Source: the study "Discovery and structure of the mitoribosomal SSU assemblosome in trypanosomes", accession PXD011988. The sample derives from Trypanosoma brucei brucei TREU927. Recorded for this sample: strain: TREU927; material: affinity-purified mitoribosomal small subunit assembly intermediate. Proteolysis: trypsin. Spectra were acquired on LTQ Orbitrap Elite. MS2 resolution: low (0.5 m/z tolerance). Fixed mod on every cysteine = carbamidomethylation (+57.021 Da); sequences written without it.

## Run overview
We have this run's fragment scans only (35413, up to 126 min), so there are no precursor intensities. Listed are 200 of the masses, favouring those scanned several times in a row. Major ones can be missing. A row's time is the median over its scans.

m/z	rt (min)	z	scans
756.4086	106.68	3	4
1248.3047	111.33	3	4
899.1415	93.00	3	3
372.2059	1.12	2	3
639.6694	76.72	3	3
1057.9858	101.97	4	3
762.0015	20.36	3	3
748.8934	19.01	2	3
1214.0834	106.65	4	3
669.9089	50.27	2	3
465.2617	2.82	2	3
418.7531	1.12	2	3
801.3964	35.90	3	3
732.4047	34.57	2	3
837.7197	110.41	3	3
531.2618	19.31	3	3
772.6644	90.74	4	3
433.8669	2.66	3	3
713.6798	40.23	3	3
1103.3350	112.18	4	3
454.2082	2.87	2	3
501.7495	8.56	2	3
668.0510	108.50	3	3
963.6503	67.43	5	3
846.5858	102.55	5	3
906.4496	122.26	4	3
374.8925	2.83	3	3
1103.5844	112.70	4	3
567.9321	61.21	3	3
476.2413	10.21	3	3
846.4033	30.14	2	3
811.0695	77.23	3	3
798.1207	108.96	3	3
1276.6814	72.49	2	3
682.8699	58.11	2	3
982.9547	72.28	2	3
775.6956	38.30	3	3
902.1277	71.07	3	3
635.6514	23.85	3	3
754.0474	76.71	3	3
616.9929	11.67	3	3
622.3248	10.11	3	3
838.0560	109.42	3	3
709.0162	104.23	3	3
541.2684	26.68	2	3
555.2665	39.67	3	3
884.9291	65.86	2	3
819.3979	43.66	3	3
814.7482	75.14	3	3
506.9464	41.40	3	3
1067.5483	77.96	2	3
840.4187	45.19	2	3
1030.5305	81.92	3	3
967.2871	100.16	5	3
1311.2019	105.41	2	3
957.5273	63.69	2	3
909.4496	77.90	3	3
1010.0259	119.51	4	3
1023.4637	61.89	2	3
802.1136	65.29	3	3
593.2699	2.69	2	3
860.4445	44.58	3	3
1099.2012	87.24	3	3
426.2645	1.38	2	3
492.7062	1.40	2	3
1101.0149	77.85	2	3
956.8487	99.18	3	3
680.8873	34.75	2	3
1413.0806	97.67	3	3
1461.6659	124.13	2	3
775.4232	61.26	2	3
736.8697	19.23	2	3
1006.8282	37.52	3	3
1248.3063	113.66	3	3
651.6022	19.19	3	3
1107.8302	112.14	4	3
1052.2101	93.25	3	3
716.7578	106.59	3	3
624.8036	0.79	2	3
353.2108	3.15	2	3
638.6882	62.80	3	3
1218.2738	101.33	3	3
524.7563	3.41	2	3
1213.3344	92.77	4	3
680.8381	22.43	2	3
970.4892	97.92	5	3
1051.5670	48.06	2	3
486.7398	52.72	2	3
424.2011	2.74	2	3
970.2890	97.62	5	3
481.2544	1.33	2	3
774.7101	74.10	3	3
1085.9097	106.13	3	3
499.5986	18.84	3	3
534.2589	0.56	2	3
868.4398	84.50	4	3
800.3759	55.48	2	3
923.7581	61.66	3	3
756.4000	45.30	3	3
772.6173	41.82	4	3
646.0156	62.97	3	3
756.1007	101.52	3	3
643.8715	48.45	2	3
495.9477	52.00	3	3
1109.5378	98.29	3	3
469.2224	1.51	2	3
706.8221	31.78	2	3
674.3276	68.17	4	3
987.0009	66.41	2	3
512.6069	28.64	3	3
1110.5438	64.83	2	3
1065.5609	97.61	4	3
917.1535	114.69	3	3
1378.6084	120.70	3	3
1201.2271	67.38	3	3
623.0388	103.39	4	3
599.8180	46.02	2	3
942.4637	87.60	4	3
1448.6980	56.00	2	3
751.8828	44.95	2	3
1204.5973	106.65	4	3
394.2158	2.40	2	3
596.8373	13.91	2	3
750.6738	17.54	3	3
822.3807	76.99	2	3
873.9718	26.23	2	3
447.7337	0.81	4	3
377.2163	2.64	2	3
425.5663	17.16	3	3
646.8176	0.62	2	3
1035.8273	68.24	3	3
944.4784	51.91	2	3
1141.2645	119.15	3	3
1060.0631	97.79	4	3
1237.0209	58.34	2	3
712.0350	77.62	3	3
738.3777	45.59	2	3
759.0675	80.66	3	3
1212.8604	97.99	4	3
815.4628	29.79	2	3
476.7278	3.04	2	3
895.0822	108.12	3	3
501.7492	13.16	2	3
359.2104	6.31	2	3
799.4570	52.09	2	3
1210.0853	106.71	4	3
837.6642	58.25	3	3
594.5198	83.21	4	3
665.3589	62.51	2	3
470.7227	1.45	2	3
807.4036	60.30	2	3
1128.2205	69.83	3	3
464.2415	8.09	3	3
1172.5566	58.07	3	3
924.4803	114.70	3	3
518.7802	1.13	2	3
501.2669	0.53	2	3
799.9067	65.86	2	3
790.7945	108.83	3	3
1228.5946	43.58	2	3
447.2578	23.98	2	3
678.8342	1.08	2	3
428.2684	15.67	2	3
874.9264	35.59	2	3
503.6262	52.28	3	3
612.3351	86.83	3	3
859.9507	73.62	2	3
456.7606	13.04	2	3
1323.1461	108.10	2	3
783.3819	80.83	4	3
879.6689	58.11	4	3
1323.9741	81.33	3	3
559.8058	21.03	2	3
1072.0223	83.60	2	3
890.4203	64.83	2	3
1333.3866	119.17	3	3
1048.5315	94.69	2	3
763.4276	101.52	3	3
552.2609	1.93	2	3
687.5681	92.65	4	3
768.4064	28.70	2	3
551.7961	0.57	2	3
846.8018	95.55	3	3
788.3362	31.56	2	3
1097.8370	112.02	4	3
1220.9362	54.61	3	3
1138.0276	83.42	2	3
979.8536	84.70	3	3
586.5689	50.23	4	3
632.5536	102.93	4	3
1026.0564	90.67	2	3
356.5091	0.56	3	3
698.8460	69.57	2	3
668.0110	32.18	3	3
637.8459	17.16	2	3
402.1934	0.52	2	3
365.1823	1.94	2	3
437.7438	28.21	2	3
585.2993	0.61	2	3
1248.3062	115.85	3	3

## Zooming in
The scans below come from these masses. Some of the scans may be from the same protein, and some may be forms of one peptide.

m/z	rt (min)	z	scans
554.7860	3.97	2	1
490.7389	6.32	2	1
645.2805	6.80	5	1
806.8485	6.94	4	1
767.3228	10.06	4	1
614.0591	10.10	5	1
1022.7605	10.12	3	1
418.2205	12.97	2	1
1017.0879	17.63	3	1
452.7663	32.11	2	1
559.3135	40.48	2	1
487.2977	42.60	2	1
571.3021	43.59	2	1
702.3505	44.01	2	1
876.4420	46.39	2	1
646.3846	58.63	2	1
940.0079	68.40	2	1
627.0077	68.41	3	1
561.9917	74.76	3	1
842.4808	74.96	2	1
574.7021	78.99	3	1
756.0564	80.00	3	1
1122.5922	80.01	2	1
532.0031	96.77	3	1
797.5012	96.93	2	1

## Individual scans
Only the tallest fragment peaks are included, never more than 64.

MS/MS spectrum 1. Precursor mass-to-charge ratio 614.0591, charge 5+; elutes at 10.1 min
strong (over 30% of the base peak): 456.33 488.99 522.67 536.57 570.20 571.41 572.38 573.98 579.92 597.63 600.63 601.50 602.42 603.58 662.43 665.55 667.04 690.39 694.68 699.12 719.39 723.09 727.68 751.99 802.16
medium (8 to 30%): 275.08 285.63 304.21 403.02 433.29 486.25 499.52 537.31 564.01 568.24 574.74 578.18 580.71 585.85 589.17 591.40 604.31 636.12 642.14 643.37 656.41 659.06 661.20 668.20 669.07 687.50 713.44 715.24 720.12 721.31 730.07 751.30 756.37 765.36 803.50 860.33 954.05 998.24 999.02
Peak assignments: y2 +ER = 304.21; y3 +E = 433.29; y4 +H = 570.20; y4²⁺ = 285.63; y6 +SV = 756.37; y8²⁺ +SQ = 486.25; y13²⁺ = 723.09; y14²⁺ +G = 751.30; y15²⁺ +T = 802.16; y16³⁺ +E = 578.18; y19³⁺ +AEH = 690.39; y20³⁺ +S = 719.39; b2 +CN = 275.08; b3 +Q = 403.02; b5 +EE = 661.20; b7²⁺ +IH = 456.33; b13³⁺ = 522.67; b17³⁺ = 642.14; y12²⁺ or b18³⁺ = 665.55; b18²⁺ or b8 = 998.24
Best candidate: CNQEEIHSAEHETGDEGATSQSVHEER
Assignment confidence: 0.99

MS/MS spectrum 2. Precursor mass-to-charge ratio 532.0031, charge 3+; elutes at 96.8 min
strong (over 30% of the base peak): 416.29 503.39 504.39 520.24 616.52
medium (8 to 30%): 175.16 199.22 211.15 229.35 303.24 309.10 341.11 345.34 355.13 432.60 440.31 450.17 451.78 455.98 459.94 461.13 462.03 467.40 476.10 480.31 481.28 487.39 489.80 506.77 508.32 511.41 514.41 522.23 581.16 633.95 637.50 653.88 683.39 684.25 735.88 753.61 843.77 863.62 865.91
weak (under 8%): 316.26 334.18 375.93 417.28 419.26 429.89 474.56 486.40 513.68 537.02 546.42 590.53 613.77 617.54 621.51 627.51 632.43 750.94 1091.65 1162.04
Peak assignments: y1 +R = 175.16; y2 +Q = 303.24; y3 +L = 416.29; y4 +S = 503.39; y5 +L = 616.52; y12²⁺ = 683.39; b9²⁺ = 489.80; b10 +L = 1091.65; b10²⁺ = 546.42; y4-NH3 = 486.40; b2-H2O = 211.15; b5-H2O = 508.32; b6-H2O = 621.51; b11-H2O²⁺ = 581.16; b12-H2O²⁺ = 637.50; y3 isotope = 417.28; y4 isotope = 504.39; y5 isotope = 617.54
Best candidate: EVPTVLILLLSLQR
Assignment confidence: 0.99

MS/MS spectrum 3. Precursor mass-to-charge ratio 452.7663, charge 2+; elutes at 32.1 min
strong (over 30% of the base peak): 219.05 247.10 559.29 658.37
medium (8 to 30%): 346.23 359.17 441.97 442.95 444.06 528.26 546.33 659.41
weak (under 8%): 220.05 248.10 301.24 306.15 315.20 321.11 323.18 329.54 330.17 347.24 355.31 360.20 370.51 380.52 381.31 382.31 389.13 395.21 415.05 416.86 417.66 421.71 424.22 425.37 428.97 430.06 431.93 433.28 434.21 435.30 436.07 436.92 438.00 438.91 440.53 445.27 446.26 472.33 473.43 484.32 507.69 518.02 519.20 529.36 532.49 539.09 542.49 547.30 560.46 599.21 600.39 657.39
Peak assignments: y3 +PSR = 359.17; y4 +L = 472.33; y5 +S = 559.29; y6 +V = 658.37; b2 +FV = 247.10; b3 +V = 346.23; b4 +S = 433.28; b5 +L = 546.33; b5-H2O = 528.26; a2 = 219.05; prec-H2O²⁺ = 444.06; y3 isotope = 360.20; y4 isotope = 473.43; b5-H2O isotope = 529.36; b5 isotope = 547.30; y5 isotope = 560.46; y6 isotope = 659.41
Best candidate: FVVSLPSR
Assignment confidence: 0.99

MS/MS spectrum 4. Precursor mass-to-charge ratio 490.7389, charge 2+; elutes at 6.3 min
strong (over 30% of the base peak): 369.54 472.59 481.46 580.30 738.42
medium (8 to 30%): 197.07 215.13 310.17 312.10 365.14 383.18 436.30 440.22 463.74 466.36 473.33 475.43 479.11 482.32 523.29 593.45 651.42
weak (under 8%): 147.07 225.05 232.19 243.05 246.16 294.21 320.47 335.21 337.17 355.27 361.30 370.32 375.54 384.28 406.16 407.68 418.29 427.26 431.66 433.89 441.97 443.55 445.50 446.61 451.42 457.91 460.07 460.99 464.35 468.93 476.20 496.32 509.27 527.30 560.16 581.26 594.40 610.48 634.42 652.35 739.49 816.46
Peak assignments: y1 +K = 147.07; y3 +GM = 335.21; y4 +T = 436.30; y5 +S = 523.29; y6 +G = 580.30; y7 +A = 651.42; y8 +S = 738.42; y8²⁺ = 369.54; b2 +EI = 243.05; y4-H2O = 418.29; b2-H2O = 225.05; b3-H2O = 312.10; b4-H2O = 383.18; b5-H2O = 440.22; b6-H2O = 527.30; b9-H2O = 816.46; a2 = 215.13; prec-H2O²⁺ = 481.46; b4-H2O isotope = 384.28; y6 isotope = 581.26; y7 isotope = 652.35; y8 isotope = 739.49
Best candidate: EISAGSTGMK
Assignment confidence: 0.99

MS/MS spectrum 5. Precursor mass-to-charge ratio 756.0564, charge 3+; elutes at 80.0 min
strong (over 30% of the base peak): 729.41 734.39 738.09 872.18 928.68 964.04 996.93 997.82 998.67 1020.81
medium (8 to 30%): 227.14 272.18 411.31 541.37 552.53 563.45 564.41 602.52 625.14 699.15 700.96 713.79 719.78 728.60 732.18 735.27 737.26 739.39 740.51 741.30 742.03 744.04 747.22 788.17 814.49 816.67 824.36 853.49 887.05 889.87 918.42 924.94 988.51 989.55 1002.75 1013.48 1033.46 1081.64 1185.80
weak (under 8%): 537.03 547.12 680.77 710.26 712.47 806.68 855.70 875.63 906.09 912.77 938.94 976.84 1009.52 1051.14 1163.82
Peak assignments: y12²⁺ = 729.41; y14²⁺ +GL = 814.49; y15²⁺ +D = 872.18; y16²⁺ +L = 928.68; y17²⁺ +A = 964.04; y18²⁺ +L = 1020.81; b2 +LL = 227.14; b4 +LA = 411.31; b11 = 1163.82; b17²⁺ = 938.94; y5-NH3 = 547.12
Best candidate: LLLALDGLQLLPMCESSSQR with a sodium ion in place of a proton (+21.982 Da) (unlocalised)
Assignment confidence: 0.90

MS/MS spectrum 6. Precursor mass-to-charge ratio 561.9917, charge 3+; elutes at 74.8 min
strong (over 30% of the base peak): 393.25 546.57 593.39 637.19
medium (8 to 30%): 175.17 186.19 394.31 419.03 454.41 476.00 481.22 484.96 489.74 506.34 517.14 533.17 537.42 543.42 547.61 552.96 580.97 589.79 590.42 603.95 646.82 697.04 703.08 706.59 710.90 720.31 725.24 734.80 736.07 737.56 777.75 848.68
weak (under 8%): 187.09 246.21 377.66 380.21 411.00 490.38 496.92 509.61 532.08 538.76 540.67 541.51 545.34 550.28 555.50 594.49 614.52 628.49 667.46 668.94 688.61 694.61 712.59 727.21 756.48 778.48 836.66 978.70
Peak assignments: y1 +R = 175.17; y2 +A = 246.21; y3 +F = 393.25; y4 +L = 506.34; y5 +S = 593.39; y6 +L = 706.59; y7 +A = 777.75; y8 +A = 848.68; y14²⁺ = 736.07; b5 = 537.42; b7 +SL = 737.56; b8 +V = 836.66; b8²⁺ = 419.03; b9²⁺ +A = 454.41; b10 +A = 978.70; b11²⁺ +L = 546.57; b13²⁺ +SL = 646.82; b14²⁺ +F = 720.31; y6-H2O = 688.61; b12-H2O²⁺ = 580.97; a2 = 186.19; y3 isotope = 394.31; y5 isotope = 594.49
Best candidate: NVSVHSLVAALSLFAR
Assignment confidence: 0.99

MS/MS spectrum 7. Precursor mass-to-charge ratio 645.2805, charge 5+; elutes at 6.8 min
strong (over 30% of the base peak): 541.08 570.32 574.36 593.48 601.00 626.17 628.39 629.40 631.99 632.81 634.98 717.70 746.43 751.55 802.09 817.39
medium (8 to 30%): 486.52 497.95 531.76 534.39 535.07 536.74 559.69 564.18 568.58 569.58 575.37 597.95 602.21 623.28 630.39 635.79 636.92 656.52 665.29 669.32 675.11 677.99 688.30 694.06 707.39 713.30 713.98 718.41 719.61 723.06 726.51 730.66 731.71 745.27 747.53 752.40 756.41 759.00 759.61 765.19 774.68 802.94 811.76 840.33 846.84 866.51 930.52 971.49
Compared with scan 1, the neutral mass is about 156.11 Da heavier. Shared peaks include scan 1's y4, y6, y14²⁺ and y15²⁺. Shifted by that mass, divided by the ion's charge: that scan's b5 to 817.39 (b6 here), b7²⁺ to 534.39 (b8²⁺ here).
Peak assignments: y4 = 570.32; y5 +V = 669.32; y6 +S = 756.41; y8 +SQ = 971.49; y11²⁺ +GAT = 601.00; y14²⁺ +GDE = 751.55; y15²⁺ +T = 802.09; b5 = 688.30; b6 +E = 817.39; b7 +I = 930.52; b8²⁺ +H = 534.39; b11²⁺ +SAE = 677.99; b12²⁺ +H = 746.43; y16²⁺ or y7-H2O = 866.51
Best candidate: RCNQEEIHSAEHETGDEGATSQSVHEER
Assignment confidence: 0.99

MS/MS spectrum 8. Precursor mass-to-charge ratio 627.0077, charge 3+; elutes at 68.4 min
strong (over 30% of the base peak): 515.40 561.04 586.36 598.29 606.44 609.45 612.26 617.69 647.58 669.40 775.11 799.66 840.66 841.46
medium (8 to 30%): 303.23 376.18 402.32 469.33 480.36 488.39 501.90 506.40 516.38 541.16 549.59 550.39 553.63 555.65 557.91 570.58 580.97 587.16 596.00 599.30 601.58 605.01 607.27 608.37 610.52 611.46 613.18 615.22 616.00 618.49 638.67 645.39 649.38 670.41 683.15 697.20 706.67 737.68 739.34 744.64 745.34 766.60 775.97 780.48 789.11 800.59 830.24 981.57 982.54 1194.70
Peak assignments: y2 +QR = 303.23; y3 +V = 402.32; y4 +L = 515.40; y5 +A = 586.36; y7 +NV = 799.66; y11²⁺ = 616.00; b5 = 550.39; b6 +V = 649.38; b9 +FNA = 981.57; b10²⁺ +V = 541.16; b11 +N = 1194.70; b11²⁺ = 598.29; b12²⁺ +V = 647.58; b13²⁺ +A = 683.15; b15²⁺ +LV = 789.11; y4 isotope = 516.38; y5 isotope = 587.16; y7 isotope = 800.59
Best candidate: YATDVVFNAVNVALVQR
Assignment confidence: 0.99

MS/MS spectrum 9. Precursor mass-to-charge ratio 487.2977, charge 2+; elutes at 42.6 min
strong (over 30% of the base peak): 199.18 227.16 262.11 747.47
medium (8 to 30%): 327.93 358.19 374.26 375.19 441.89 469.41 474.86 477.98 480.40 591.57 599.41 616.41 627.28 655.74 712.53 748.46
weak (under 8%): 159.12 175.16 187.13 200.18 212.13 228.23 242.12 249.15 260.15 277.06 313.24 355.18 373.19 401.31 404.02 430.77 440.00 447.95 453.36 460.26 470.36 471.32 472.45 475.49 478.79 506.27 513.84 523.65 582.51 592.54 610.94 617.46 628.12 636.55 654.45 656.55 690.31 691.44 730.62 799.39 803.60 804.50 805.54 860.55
Peak assignments: y1 +R = 175.16; y2 +S = 262.11; y5 +QLL = 616.41; y6 +M = 747.47; y6²⁺ = 374.26; y7 +I = 860.55; y7²⁺ = 430.77; b2 +LI = 227.16; b3 +M = 358.19; b5 +QL = 599.41; b6 +L = 712.53; b7 +S = 799.39; a2 = 199.18; y5 isotope = 617.46; y6 isotope = 748.46
Best candidate: LIMQLLSR
Assignment confidence: 0.99

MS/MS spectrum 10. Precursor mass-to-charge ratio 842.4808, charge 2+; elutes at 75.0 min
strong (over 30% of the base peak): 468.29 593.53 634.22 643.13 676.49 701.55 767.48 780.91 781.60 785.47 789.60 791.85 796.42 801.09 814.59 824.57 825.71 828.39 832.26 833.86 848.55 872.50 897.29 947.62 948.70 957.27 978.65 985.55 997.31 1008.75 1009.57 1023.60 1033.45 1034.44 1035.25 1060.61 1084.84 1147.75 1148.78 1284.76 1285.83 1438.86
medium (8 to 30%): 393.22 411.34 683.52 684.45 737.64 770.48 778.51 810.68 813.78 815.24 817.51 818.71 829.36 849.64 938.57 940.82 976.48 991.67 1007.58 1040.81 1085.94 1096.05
Same neutral mass as scan 6, in a different charge state and at about the same time. The peaks in common include that scan's b10, y3, y5 and y8.
Peak assignments: y3 +FAR = 393.22; y5 +SL = 593.53; y8 +AAL = 848.55; y9 +V = 947.62; y10 +L = 1060.61; y11 +S = 1147.75; y12 +H = 1284.76; y12²⁺ = 643.13; y15²⁺ +VSV = 785.47; b10 = 978.65; b14 = 1438.86; y13-H2O²⁺ = 683.52; prec-H2O²⁺ = 833.86; y8 isotope = 849.64; y9 isotope = 948.70; y11 isotope = 1148.78; y12 isotope = 1285.83
Best candidate: NVSVHSLVAALSLFAR
Assignment confidence: 0.99

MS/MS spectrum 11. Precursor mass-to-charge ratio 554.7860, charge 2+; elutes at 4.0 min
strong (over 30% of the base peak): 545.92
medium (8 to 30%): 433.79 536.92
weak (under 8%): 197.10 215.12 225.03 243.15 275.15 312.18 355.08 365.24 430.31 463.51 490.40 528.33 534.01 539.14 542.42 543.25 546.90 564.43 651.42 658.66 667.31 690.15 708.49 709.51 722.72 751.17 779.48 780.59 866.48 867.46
Compared with scan 4, the neutral mass is about 128.09 Da heavier. Shifted by that mass, divided by the ion's charge: that scan's y6 to 708.49 (y7 here), y8 to 866.48 (y9 here), y8²⁺ to 433.79 (y9²⁺ here).
Peak assignments: y7 = 708.49; y9 +SA = 866.48; y9²⁺ = 433.79; y10²⁺ +I = 490.40; a2 = 215.12; prec-H2O²⁺ = 545.92; y7 isotope = 709.51; y9 isotope = 867.46
Best candidate: EISAGSTGMKK
Assignment confidence: 0.99

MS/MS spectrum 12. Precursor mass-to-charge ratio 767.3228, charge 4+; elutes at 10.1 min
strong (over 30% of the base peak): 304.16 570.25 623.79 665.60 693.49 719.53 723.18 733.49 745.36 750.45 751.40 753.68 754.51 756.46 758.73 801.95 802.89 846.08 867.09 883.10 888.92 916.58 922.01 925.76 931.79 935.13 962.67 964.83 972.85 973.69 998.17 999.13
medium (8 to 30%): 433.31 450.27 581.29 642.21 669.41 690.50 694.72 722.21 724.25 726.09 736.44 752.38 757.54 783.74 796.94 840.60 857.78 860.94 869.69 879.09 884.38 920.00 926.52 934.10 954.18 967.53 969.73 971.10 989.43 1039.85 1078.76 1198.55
The same neutral mass as scan 1, in a different charge state and at about the same time. Shared peaks include scan 1's y3, y4, y6, y13²⁺, y14²⁺, y15²⁺, y19³⁺ and y20³⁺.
Peak assignments: y2 +ER = 304.16; y3 +E = 433.31; y4 +H = 570.25; y5 +V = 669.41; y6 +S = 756.46; y7 +Q = 884.38; y13²⁺ = 723.18; y14²⁺ +G = 751.40; y15²⁺ +T = 801.95; y17²⁺ +HE = 935.13; y17³⁺ = 623.79; y19³⁺ +AE = 690.50; y20²⁺ +S = 1078.76; y20³⁺ = 719.53; y23³⁺ +EIH = 846.08; y24³⁺ +E = 888.92; y25³⁺ +Q = 931.79; y26³⁺ +N = 969.73; b10 = 1198.55; b13²⁺ +HET = 783.74; b15²⁺ +GD = 869.69; b16²⁺ +E = 934.10; b17²⁺ +G = 962.67; b17³⁺ = 642.21; b18²⁺ +A = 998.17; b25³⁺ = 922.01; b26³⁺ +E = 964.83; y6 isotope = 757.54
Best candidate: CNQEEIHSAEHETGDEGATSQSVHEER
Assignment confidence: 0.99

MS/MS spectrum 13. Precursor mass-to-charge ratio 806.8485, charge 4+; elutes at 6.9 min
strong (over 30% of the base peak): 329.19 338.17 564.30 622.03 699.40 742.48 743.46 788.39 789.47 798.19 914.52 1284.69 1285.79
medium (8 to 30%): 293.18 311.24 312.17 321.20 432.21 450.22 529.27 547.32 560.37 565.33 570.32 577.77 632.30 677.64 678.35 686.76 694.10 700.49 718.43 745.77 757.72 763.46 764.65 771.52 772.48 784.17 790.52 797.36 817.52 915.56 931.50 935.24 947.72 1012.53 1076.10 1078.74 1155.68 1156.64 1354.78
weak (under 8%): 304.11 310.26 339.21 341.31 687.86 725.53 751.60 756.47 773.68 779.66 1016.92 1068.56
Peak assignments: none
Best candidate: unassigned

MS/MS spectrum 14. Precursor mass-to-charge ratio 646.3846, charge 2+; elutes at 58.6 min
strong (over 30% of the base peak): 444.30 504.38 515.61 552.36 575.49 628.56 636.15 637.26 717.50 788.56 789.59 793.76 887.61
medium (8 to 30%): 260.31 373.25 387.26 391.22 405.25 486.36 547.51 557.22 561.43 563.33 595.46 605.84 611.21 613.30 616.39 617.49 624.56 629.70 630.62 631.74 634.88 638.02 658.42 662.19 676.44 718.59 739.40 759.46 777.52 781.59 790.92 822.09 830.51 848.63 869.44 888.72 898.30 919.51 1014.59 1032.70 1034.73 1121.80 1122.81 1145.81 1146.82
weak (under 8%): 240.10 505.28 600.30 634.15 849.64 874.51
Peak assignments: y2 +LK = 260.31; y3 +L = 373.25; y4 +A = 444.30; y5 +A = 515.61; y6 +T = 616.39; y7 +T = 717.50; y8 +A = 788.56; y9 +V = 887.61; y10 +F = 1034.73; y11 +S = 1121.80; y11²⁺ = 561.43; b4 = 405.25; b5 +V = 504.38; b6 +A = 575.49; b7 +T = 676.44; b8 +T = 777.52; b9 +A = 848.63; b10 +A = 919.51; b11 +L = 1032.70; b12 +L = 1145.81; b3-H2O = 240.10; b4-H2O = 387.26; b5-H2O = 486.36; b6-H2O = 557.22; b7-H2O = 658.42; b8-H2O = 759.46; b9-H2O = 830.51; b11-H2O = 1014.59; prec-H2O²⁺ = 637.26; b5 isotope = 505.28; y7 isotope = 718.59; y8 isotope = 789.59; b9 isotope = 849.64; y9 isotope = 888.72; y11 isotope = 1122.81; b12 isotope = 1146.82
Best candidate: GISFVATTAALLK
Assignment confidence: 0.99

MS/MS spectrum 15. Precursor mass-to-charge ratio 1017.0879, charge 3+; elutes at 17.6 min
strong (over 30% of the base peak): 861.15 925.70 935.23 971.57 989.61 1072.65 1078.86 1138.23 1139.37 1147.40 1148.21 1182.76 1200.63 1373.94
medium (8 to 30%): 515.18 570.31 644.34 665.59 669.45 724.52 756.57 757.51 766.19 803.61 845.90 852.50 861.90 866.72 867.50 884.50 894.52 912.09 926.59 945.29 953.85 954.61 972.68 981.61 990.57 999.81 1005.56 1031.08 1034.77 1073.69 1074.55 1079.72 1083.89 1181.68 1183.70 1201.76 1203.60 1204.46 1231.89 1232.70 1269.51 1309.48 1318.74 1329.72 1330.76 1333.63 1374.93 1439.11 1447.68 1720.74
Peak assignments: y4 = 570.31; y5 +V = 669.45; y6 +S = 756.57; y7 +Q = 884.50; y8 +S = 971.57; y9 +T = 1072.65; y11 +GA = 1200.63; y12 +E = 1329.72; y12²⁺ = 665.59; y16²⁺ = 866.72; y17²⁺ +H = 935.23; y18²⁺ +E = 999.81; y20²⁺ +SA = 1078.86; y21²⁺ +H = 1147.40; y22²⁺ +I = 1203.60; b4 = 515.18; b5 +E = 644.34; b7 +IH = 894.52; b8 +S = 981.61; b10 +AE = 1181.68; b11 +H = 1318.74; b12 +E = 1447.68; b12²⁺ = 724.52; b14²⁺ +TG = 803.61; b15 +D = 1720.74; b15²⁺ = 861.15; b16²⁺ +E = 925.70; b18²⁺ +GA = 989.61; b20²⁺ +TS = 1083.89; b24²⁺ = 1309.48; b25²⁺ +E = 1373.94; b19-H2O²⁺ = 1031.08; y8 isotope = 972.68; y9 isotope = 1073.69; y11 isotope = 1201.76; y12 isotope = 1330.76
Best candidate: CN(-17.03)QEEIHSAEHETGDEGATSQSVHEER
Assignment confidence: 0.50
Alternative assignments: CNQ(-17.03)EEIHSAEHETGDEGATSQSVHEER 0.25

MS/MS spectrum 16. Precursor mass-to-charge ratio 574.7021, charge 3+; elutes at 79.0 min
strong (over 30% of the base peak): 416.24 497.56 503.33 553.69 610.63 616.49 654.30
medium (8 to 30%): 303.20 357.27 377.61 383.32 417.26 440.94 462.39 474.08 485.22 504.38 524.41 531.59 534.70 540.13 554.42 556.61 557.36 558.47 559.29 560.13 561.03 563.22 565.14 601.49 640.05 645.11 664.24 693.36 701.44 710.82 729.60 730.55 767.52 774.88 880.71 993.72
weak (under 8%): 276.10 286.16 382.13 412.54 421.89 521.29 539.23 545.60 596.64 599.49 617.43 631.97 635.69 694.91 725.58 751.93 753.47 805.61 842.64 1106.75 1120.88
Compared with scan 2, the neutral mass is about 128.10 Da heavier. The peaks in common include that scan's y2, y3, y4 and y5. Moved by the same mass, divided by the ion's charge: scan 2's b9²⁺ to 553.69 (b10²⁺ here), b10²⁺ to 610.63 (b11²⁺ here).
Peak assignments: y2 +QR = 303.20; y3 +L = 416.24; y4 +S = 503.33; y5 +L = 616.49; y6 +L = 729.60; y7 +L = 842.64; y7²⁺ = 421.89; b3 +KEV = 357.27; b7 = 767.52; b8 +I = 880.71; b8²⁺ = 440.94; b9 +L = 993.72; b9²⁺ = 497.56; b10 +L = 1106.75; b10²⁺ = 553.69; b11²⁺ +L = 610.63; b13²⁺ +SL = 710.82; b14²⁺ +Q = 774.88; y2-NH3 = 286.16; y4-H2O = 485.22; y5-NH3 = 599.49; b11-H2O²⁺ = 601.49; b12-H2O²⁺ = 645.11; b13-H2O²⁺ = 701.44; b12²⁺ or b6 = 654.30; y3 isotope = 417.26; y4 isotope = 504.38; y5 isotope = 617.43
Best candidate: KEVPTVLILLLSLQR
Assignment confidence: 0.99

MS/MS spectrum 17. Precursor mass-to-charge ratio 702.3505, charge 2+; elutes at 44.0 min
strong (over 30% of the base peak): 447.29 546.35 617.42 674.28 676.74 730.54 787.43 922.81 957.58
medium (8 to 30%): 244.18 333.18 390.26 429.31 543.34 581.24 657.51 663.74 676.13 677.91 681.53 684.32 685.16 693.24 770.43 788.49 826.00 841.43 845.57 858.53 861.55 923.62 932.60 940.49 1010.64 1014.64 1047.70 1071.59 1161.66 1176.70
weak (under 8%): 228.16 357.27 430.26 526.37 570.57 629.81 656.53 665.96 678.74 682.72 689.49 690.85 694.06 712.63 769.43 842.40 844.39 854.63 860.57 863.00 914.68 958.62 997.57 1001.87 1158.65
Peak assignments: y3 +SAR = 333.18; y4 +G = 390.26; y5 +G = 447.29; y6 +V = 546.35; y7 +A = 617.42; y8 +I = 730.54; y9 +M = 861.55; y10 +A = 932.60; y11 +D = 1047.70; y12 +E = 1176.70; b3 +NLE = 357.27; b5 +DA = 543.34; b6 +M = 674.28; b7 +I = 787.43; b8 +A = 858.53; b9 +V = 957.58; b10 +G = 1014.64; b11 +G = 1071.59; y5-H2O = 429.31; y8-H2O = 712.63; y10-H2O = 914.68; b5-NH3 = 526.37; b7-H2O = 769.43; b7-NH3 = 770.43; b8-NH3 = 841.43; b9-NH3 = 940.49; b10-NH3 = 997.57; prec-H2O²⁺ = 693.24; b7 isotope = 788.49; b8-NH3 isotope = 842.40; b9 isotope = 958.62
Best candidate: NLEDAMIAVGGSAR
Assignment confidence: 0.99

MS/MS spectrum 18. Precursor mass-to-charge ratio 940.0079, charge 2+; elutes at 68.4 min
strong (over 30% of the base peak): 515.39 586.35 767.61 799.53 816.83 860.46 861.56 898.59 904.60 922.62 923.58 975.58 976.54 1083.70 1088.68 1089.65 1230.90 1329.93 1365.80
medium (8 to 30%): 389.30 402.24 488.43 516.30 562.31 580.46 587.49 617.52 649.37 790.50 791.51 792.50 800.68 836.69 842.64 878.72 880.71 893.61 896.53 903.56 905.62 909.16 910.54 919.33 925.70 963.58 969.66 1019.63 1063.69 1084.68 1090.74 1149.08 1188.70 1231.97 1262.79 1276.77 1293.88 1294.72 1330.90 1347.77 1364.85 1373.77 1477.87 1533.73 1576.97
Same neutral mass as scan 8, at another charge and at about the same time. The peaks in common include scan 8's b6, y3, y4, y5 and y7.
Peak assignments: y3 +VQR = 402.24; y4 +L = 515.39; y5 +A = 586.35; y7 +NV = 799.53; y8 +V = 898.59; y9 +A = 969.66; y10 +N = 1083.70; y11 +F = 1230.90; y12 +V = 1329.93; b6 = 649.37; b8 +FN = 910.54; b13 = 1364.85; b14 +L = 1477.87; b15 +V = 1576.97; b9-H2O = 963.58; b12-NH3 = 1276.77; b13-NH3 = 1347.77; y4 isotope = 516.30; y5 isotope = 587.49; y7 isotope = 800.68; y10 isotope = 1084.68; y11 isotope = 1231.97; y12 isotope = 1330.90
Best candidate: YATDVVFNAVNVALVQR
Assignment confidence: 0.99

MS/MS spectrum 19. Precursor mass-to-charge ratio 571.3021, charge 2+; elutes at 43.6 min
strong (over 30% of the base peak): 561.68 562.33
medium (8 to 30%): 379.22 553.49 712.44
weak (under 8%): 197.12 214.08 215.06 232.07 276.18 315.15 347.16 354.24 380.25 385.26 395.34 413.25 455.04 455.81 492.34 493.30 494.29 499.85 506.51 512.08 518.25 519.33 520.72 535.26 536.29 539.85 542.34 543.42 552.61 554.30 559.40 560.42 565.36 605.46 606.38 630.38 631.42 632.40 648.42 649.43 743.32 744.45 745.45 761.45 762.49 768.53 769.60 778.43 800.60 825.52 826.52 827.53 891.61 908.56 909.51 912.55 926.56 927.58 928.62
Peak assignments: y3 +ATR = 347.16; y4 +F = 494.29; y5 +A = 565.36; y6 +F = 712.44; y7 +L = 825.52; y8 +S = 912.55; b6 = 648.42; b5-H2O = 559.40; b6-NH3 = 631.42; b7-NH3 = 778.43; prec-H2O²⁺ = 562.33; b6-NH3 isotope = 632.40
Best candidate: QTSLFAFATR
Assignment confidence: 0.98

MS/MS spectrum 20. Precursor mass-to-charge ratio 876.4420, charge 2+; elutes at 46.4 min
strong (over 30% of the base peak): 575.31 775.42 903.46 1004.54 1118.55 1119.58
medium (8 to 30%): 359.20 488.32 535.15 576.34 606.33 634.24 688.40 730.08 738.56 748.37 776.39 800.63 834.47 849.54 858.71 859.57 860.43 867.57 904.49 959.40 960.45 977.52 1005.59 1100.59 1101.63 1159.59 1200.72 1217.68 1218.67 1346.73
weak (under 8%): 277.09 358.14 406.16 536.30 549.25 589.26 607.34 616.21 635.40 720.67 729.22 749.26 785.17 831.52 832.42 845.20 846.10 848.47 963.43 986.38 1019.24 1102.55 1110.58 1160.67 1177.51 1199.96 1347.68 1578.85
Peak assignments: y3 +LAR = 359.20; y4 +E = 488.32; y5 +S = 575.31; y6 +I = 688.40; y7 +S = 775.42; y8 +Q = 903.46; y9 +T = 1004.54; y10 +N = 1118.55; y11 +V = 1217.68; y12 +E = 1346.73; y13²⁺ +E = 738.56; b2 +YL = 277.09; b3 +E = 406.16; b4 +E = 535.15; b5 +V = 634.24; b6 +N = 748.37; b8 +TQ = 977.52; b10 +SI = 1177.51; y9-H2O = 986.38; y10-H2O = 1100.59; b5-H2O = 616.21; b7-H2O = 831.52; b7-NH3 = 832.42; b8-H2O = 959.40; b8-NH3 = 960.45; b10-H2O = 1159.59; a5 = 606.33; prec-H2O²⁺ = 867.57; b4 isotope = 536.30; y5 isotope = 576.34; b5 isotope = 635.40; b6 isotope = 749.26; y7 isotope = 776.39; y8 isotope = 904.49; y9 isotope = 1005.59; y10-H2O isotope = 1101.63; y10 isotope = 1119.58; y11 isotope = 1218.67; y12 isotope = 1347.68
Best candidate: YLEEVNTQSISELAR
Assignment confidence: 0.99

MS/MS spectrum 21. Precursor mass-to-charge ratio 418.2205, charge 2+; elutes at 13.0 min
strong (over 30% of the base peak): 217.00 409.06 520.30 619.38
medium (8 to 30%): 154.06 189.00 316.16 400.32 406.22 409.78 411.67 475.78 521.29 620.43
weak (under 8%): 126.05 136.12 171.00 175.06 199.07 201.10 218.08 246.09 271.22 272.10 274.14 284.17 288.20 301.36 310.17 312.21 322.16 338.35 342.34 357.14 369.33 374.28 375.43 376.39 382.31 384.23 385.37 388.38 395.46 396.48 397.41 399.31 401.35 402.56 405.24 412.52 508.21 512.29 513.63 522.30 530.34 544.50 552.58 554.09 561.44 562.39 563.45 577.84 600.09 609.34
Peak assignments: y1 +R = 175.06; y4 +TML = 520.30; y5 +V = 619.38; b2 +SE = 217.00; b3 +V = 316.16; y2-NH3 = 271.22; b2-H2O = 199.07; a2 = 189.00; prec-H2O²⁺ = 409.06; y4 isotope = 521.29; y5 isotope = 620.43
Best candidate: SEVTMLR
Assignment confidence: 0.65

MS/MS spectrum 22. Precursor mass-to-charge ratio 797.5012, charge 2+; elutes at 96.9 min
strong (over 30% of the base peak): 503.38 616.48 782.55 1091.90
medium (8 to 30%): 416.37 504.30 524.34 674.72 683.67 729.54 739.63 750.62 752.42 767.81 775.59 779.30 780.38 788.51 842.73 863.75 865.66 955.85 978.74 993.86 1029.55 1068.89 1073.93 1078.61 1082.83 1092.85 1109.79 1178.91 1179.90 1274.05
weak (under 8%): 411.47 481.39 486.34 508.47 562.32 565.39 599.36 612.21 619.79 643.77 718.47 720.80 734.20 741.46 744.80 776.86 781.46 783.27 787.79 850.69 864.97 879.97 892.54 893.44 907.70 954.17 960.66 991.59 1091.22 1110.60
The same neutral mass as scan 2, in a different charge state and at about the same time. The peaks in common include that scan's b10, y3, y4, y5 and y12²⁺.
Peak assignments: y3 +LQR = 416.37; y4 +S = 503.38; y5 +L = 616.48; y6 +L = 729.54; y7 +L = 842.73; y8 +I = 955.85; y9 +L = 1068.89; y12²⁺ +PTV = 683.67; b7 = 752.42; b8 +L = 865.66; b9 +L = 978.74; b10 +L = 1091.90; b11 +S = 1178.91; y4-NH3 = 486.34; y5-NH3 = 599.36; y12-H2O²⁺ = 674.72; b5-H2O = 508.47; b9-H2O = 960.66; prec-H2O²⁺ = 788.51; y4 isotope = 504.30; b10 isotope = 1092.85; b11 isotope = 1179.90
Best candidate: EVPTVLILLLSLQR
Assignment confidence: 0.99

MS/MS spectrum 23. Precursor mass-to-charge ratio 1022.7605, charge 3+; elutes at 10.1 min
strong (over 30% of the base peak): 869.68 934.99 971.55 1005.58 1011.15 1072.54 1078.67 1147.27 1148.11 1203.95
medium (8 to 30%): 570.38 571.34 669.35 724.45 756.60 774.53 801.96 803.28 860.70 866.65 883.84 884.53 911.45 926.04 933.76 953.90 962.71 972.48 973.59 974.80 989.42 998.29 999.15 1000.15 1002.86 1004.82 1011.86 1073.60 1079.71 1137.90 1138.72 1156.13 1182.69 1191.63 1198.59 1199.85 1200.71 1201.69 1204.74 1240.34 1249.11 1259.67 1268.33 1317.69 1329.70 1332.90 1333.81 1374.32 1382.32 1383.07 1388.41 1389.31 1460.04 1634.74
Same neutral mass as scan 12, at another charge and at about the same time. Shared peaks include scan 12's b15²⁺, b17²⁺, y4, y5, y7, y15²⁺, y17²⁺ and y20²⁺.
Peak assignments: y4 = 570.38; y5 +V = 669.35; y7 +QS = 884.53; y8 +S = 971.55; y9 +T = 1072.54; y11 +GA = 1200.71; y12 +E = 1329.70; y15²⁺ +TGD = 801.96; y16²⁺ +E = 866.65; y17²⁺ +H = 934.99; y20²⁺ +SAE = 1078.67; y21²⁺ +H = 1147.27; y22²⁺ +I = 1203.95; y23²⁺ +E = 1268.33; y24²⁺ +E = 1332.90; b7 = 911.45; b10 +SAE = 1198.59; b15²⁺ = 869.68; b17²⁺ +EG = 962.71; b21²⁺ = 1156.13; b22²⁺ +S = 1199.85; b23²⁺ +V = 1249.11; b25²⁺ +HE = 1382.32; b13-H2O²⁺ or b6 = 774.53; b24²⁺ or b11-H2O = 1317.69; y4 isotope = 571.34; y8 isotope = 972.48; y9 isotope = 1073.60; y11 isotope = 1201.69
Best candidate: CNQEEIHSAEHETGDEGATSQSVHEER
Assignment confidence: 0.99

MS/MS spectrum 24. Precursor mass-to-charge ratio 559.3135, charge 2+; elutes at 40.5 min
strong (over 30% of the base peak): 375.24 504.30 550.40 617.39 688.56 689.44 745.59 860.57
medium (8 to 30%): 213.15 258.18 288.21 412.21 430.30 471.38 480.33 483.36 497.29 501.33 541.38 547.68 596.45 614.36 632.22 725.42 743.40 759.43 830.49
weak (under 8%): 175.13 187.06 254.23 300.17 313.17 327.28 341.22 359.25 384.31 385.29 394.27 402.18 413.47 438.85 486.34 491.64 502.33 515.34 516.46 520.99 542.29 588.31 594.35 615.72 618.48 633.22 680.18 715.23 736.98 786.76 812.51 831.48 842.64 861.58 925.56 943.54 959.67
Peak assignments: y1 +R = 175.13; y2 +I = 288.21; y3 +S = 375.24; y4 +E = 504.30; y5 +L = 617.39; y6 +A = 688.56; y7 +A = 759.43; y8 +T = 860.57; y9 +V = 959.67; y9²⁺ = 480.33; b3 +SAV = 258.18; b4 +T = 359.25; b5 +A = 430.30; b6 +A = 501.33; b7 +L = 614.36; b8 +E = 743.40; b9 +S = 830.49; b10 +I = 943.54; y4-H2O = 486.34; y9-H2O²⁺ = 471.38; b4-H2O = 341.22; b5-H2O = 412.21; b6-H2O = 483.36; b7-H2O = 596.45; b8-H2O = 725.42; b9-H2O = 812.51; b10-H2O = 925.56; prec-H2O²⁺ = 550.40; b6 isotope = 502.33; y5 isotope = 618.48; y6 isotope = 689.44; b9 isotope = 831.48; y8 isotope = 861.58
Best candidate: SAVTAALESIR
Assignment confidence: 0.99

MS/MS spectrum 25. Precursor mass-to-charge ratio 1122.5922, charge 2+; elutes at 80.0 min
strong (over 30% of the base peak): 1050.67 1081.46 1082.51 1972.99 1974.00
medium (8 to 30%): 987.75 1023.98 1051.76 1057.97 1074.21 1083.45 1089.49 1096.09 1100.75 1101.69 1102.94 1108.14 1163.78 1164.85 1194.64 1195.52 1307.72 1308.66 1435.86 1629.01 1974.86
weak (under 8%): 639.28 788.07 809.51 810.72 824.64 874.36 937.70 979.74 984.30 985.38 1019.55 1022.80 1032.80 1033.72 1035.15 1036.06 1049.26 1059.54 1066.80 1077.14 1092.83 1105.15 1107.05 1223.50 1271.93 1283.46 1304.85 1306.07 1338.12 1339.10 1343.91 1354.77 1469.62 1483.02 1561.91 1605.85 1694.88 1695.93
Peak assignments: y9 = 1081.46; y10 +L = 1194.64; y11 +L = 1307.72; y12 +Q = 1435.86; y14 +GL = 1605.85; b8 = 809.51; b9 +Q = 937.70; b10 +L = 1050.67; b11 +L = 1163.78; b10-H2O = 1032.80; b10-NH3 = 1033.72; a10 = 1022.80; b10 isotope = 1051.76; y9 isotope = 1082.51; b11 isotope = 1164.85; y10 isotope = 1195.52; y11 isotope = 1308.66
Best candidate: LLLALDGLQLLPMCESSSQR
Assignment confidence: 0.90

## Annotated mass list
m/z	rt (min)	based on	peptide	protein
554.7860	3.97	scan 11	EISAGSTGMKK	Uncharacterized protein (Q38A40)
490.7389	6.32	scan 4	EISAGSTGMK	Uncharacterized protein (Q38A40)
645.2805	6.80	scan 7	RCNQEEIHSAEHETGDEGATSQSVHEER	Uncharacterized protein (Q38A40)
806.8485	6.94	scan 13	unassigned	-
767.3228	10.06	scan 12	CNQEEIHSAEHETGDEGATSQSVHEER	Uncharacterized protein (Q38A40)
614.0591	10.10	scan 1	CNQEEIHSAEHETGDEGATSQSVHEER	Uncharacterized protein (Q38A40)
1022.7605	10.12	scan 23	CNQEEIHSAEHETGDEGATSQSVHEER	Uncharacterized protein (Q38A40)
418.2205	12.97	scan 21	SEVTMLR (uncertain)	-
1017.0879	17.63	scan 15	CN(-17.03)QEEIHSAEHETGDEGATSQSVHEER (only a guess)	Uncharacterized protein (Q38A40), if the peptide is right
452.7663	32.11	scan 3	FVVSLPSR	Uncharacterized protein (Q38A40)
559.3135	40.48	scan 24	SAVTAALESIR	Uncharacterized protein (Q38A40)
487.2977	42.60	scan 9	LIMQLLSR	Uncharacterized protein (Q38A40)
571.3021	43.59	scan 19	QTSLFAFATR	Uncharacterized protein (Q38A40)
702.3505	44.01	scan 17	NLEDAMIAVGGSAR	Uncharacterized protein (Q38A40)
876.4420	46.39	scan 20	YLEEVNTQSISELAR	Uncharacterized protein (Q38A40)
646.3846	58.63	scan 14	GISFVATTAALLK	Uncharacterized protein (Q38A40)
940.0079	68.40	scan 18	YATDVVFNAVNVALVQR	Uncharacterized protein (Q38A40)
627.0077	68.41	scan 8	YATDVVFNAVNVALVQR	Uncharacterized protein (Q38A40)
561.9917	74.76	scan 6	NVSVHSLVAALSLFAR	Uncharacterized protein (Q38A40)
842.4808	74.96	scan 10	NVSVHSLVAALSLFAR	Uncharacterized protein (Q38A40)
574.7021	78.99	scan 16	KEVPTVLILLLSLQR	Uncharacterized protein (Q38A40)
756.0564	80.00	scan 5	LLLALDGLQLLPMCESSSQR plus a sodium ion in place of a proton (+21.982 Da), site not determined	Uncharacterized protein (Q38A40)
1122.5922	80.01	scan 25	LLLALDGLQLLPMCESSSQR	Uncharacterized protein (Q38A40)
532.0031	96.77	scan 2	EVPTVLILLLSLQR	Uncharacterized protein (Q38A40)
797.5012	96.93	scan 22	EVPTVLILLLSLQR	Uncharacterized protein (Q38A40)

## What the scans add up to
- Scans 1, 2, 3, 4, 5, 6, 7, 8, 9, 10, 11, 12, 14, 16, 17, 18, 19, 20, 22, 23, 24 and 25: 16 peptides of Uncharacterized protein (Tb10.6k15.1050, Q38A40). These scans cover residues 259-273, 295-302, 305-332, 367-377, 471-484, 506-533, 552-561, 575-585, 603-633, 733-749 and 793-805 of its 855 residues. Scan 15 may belong here too.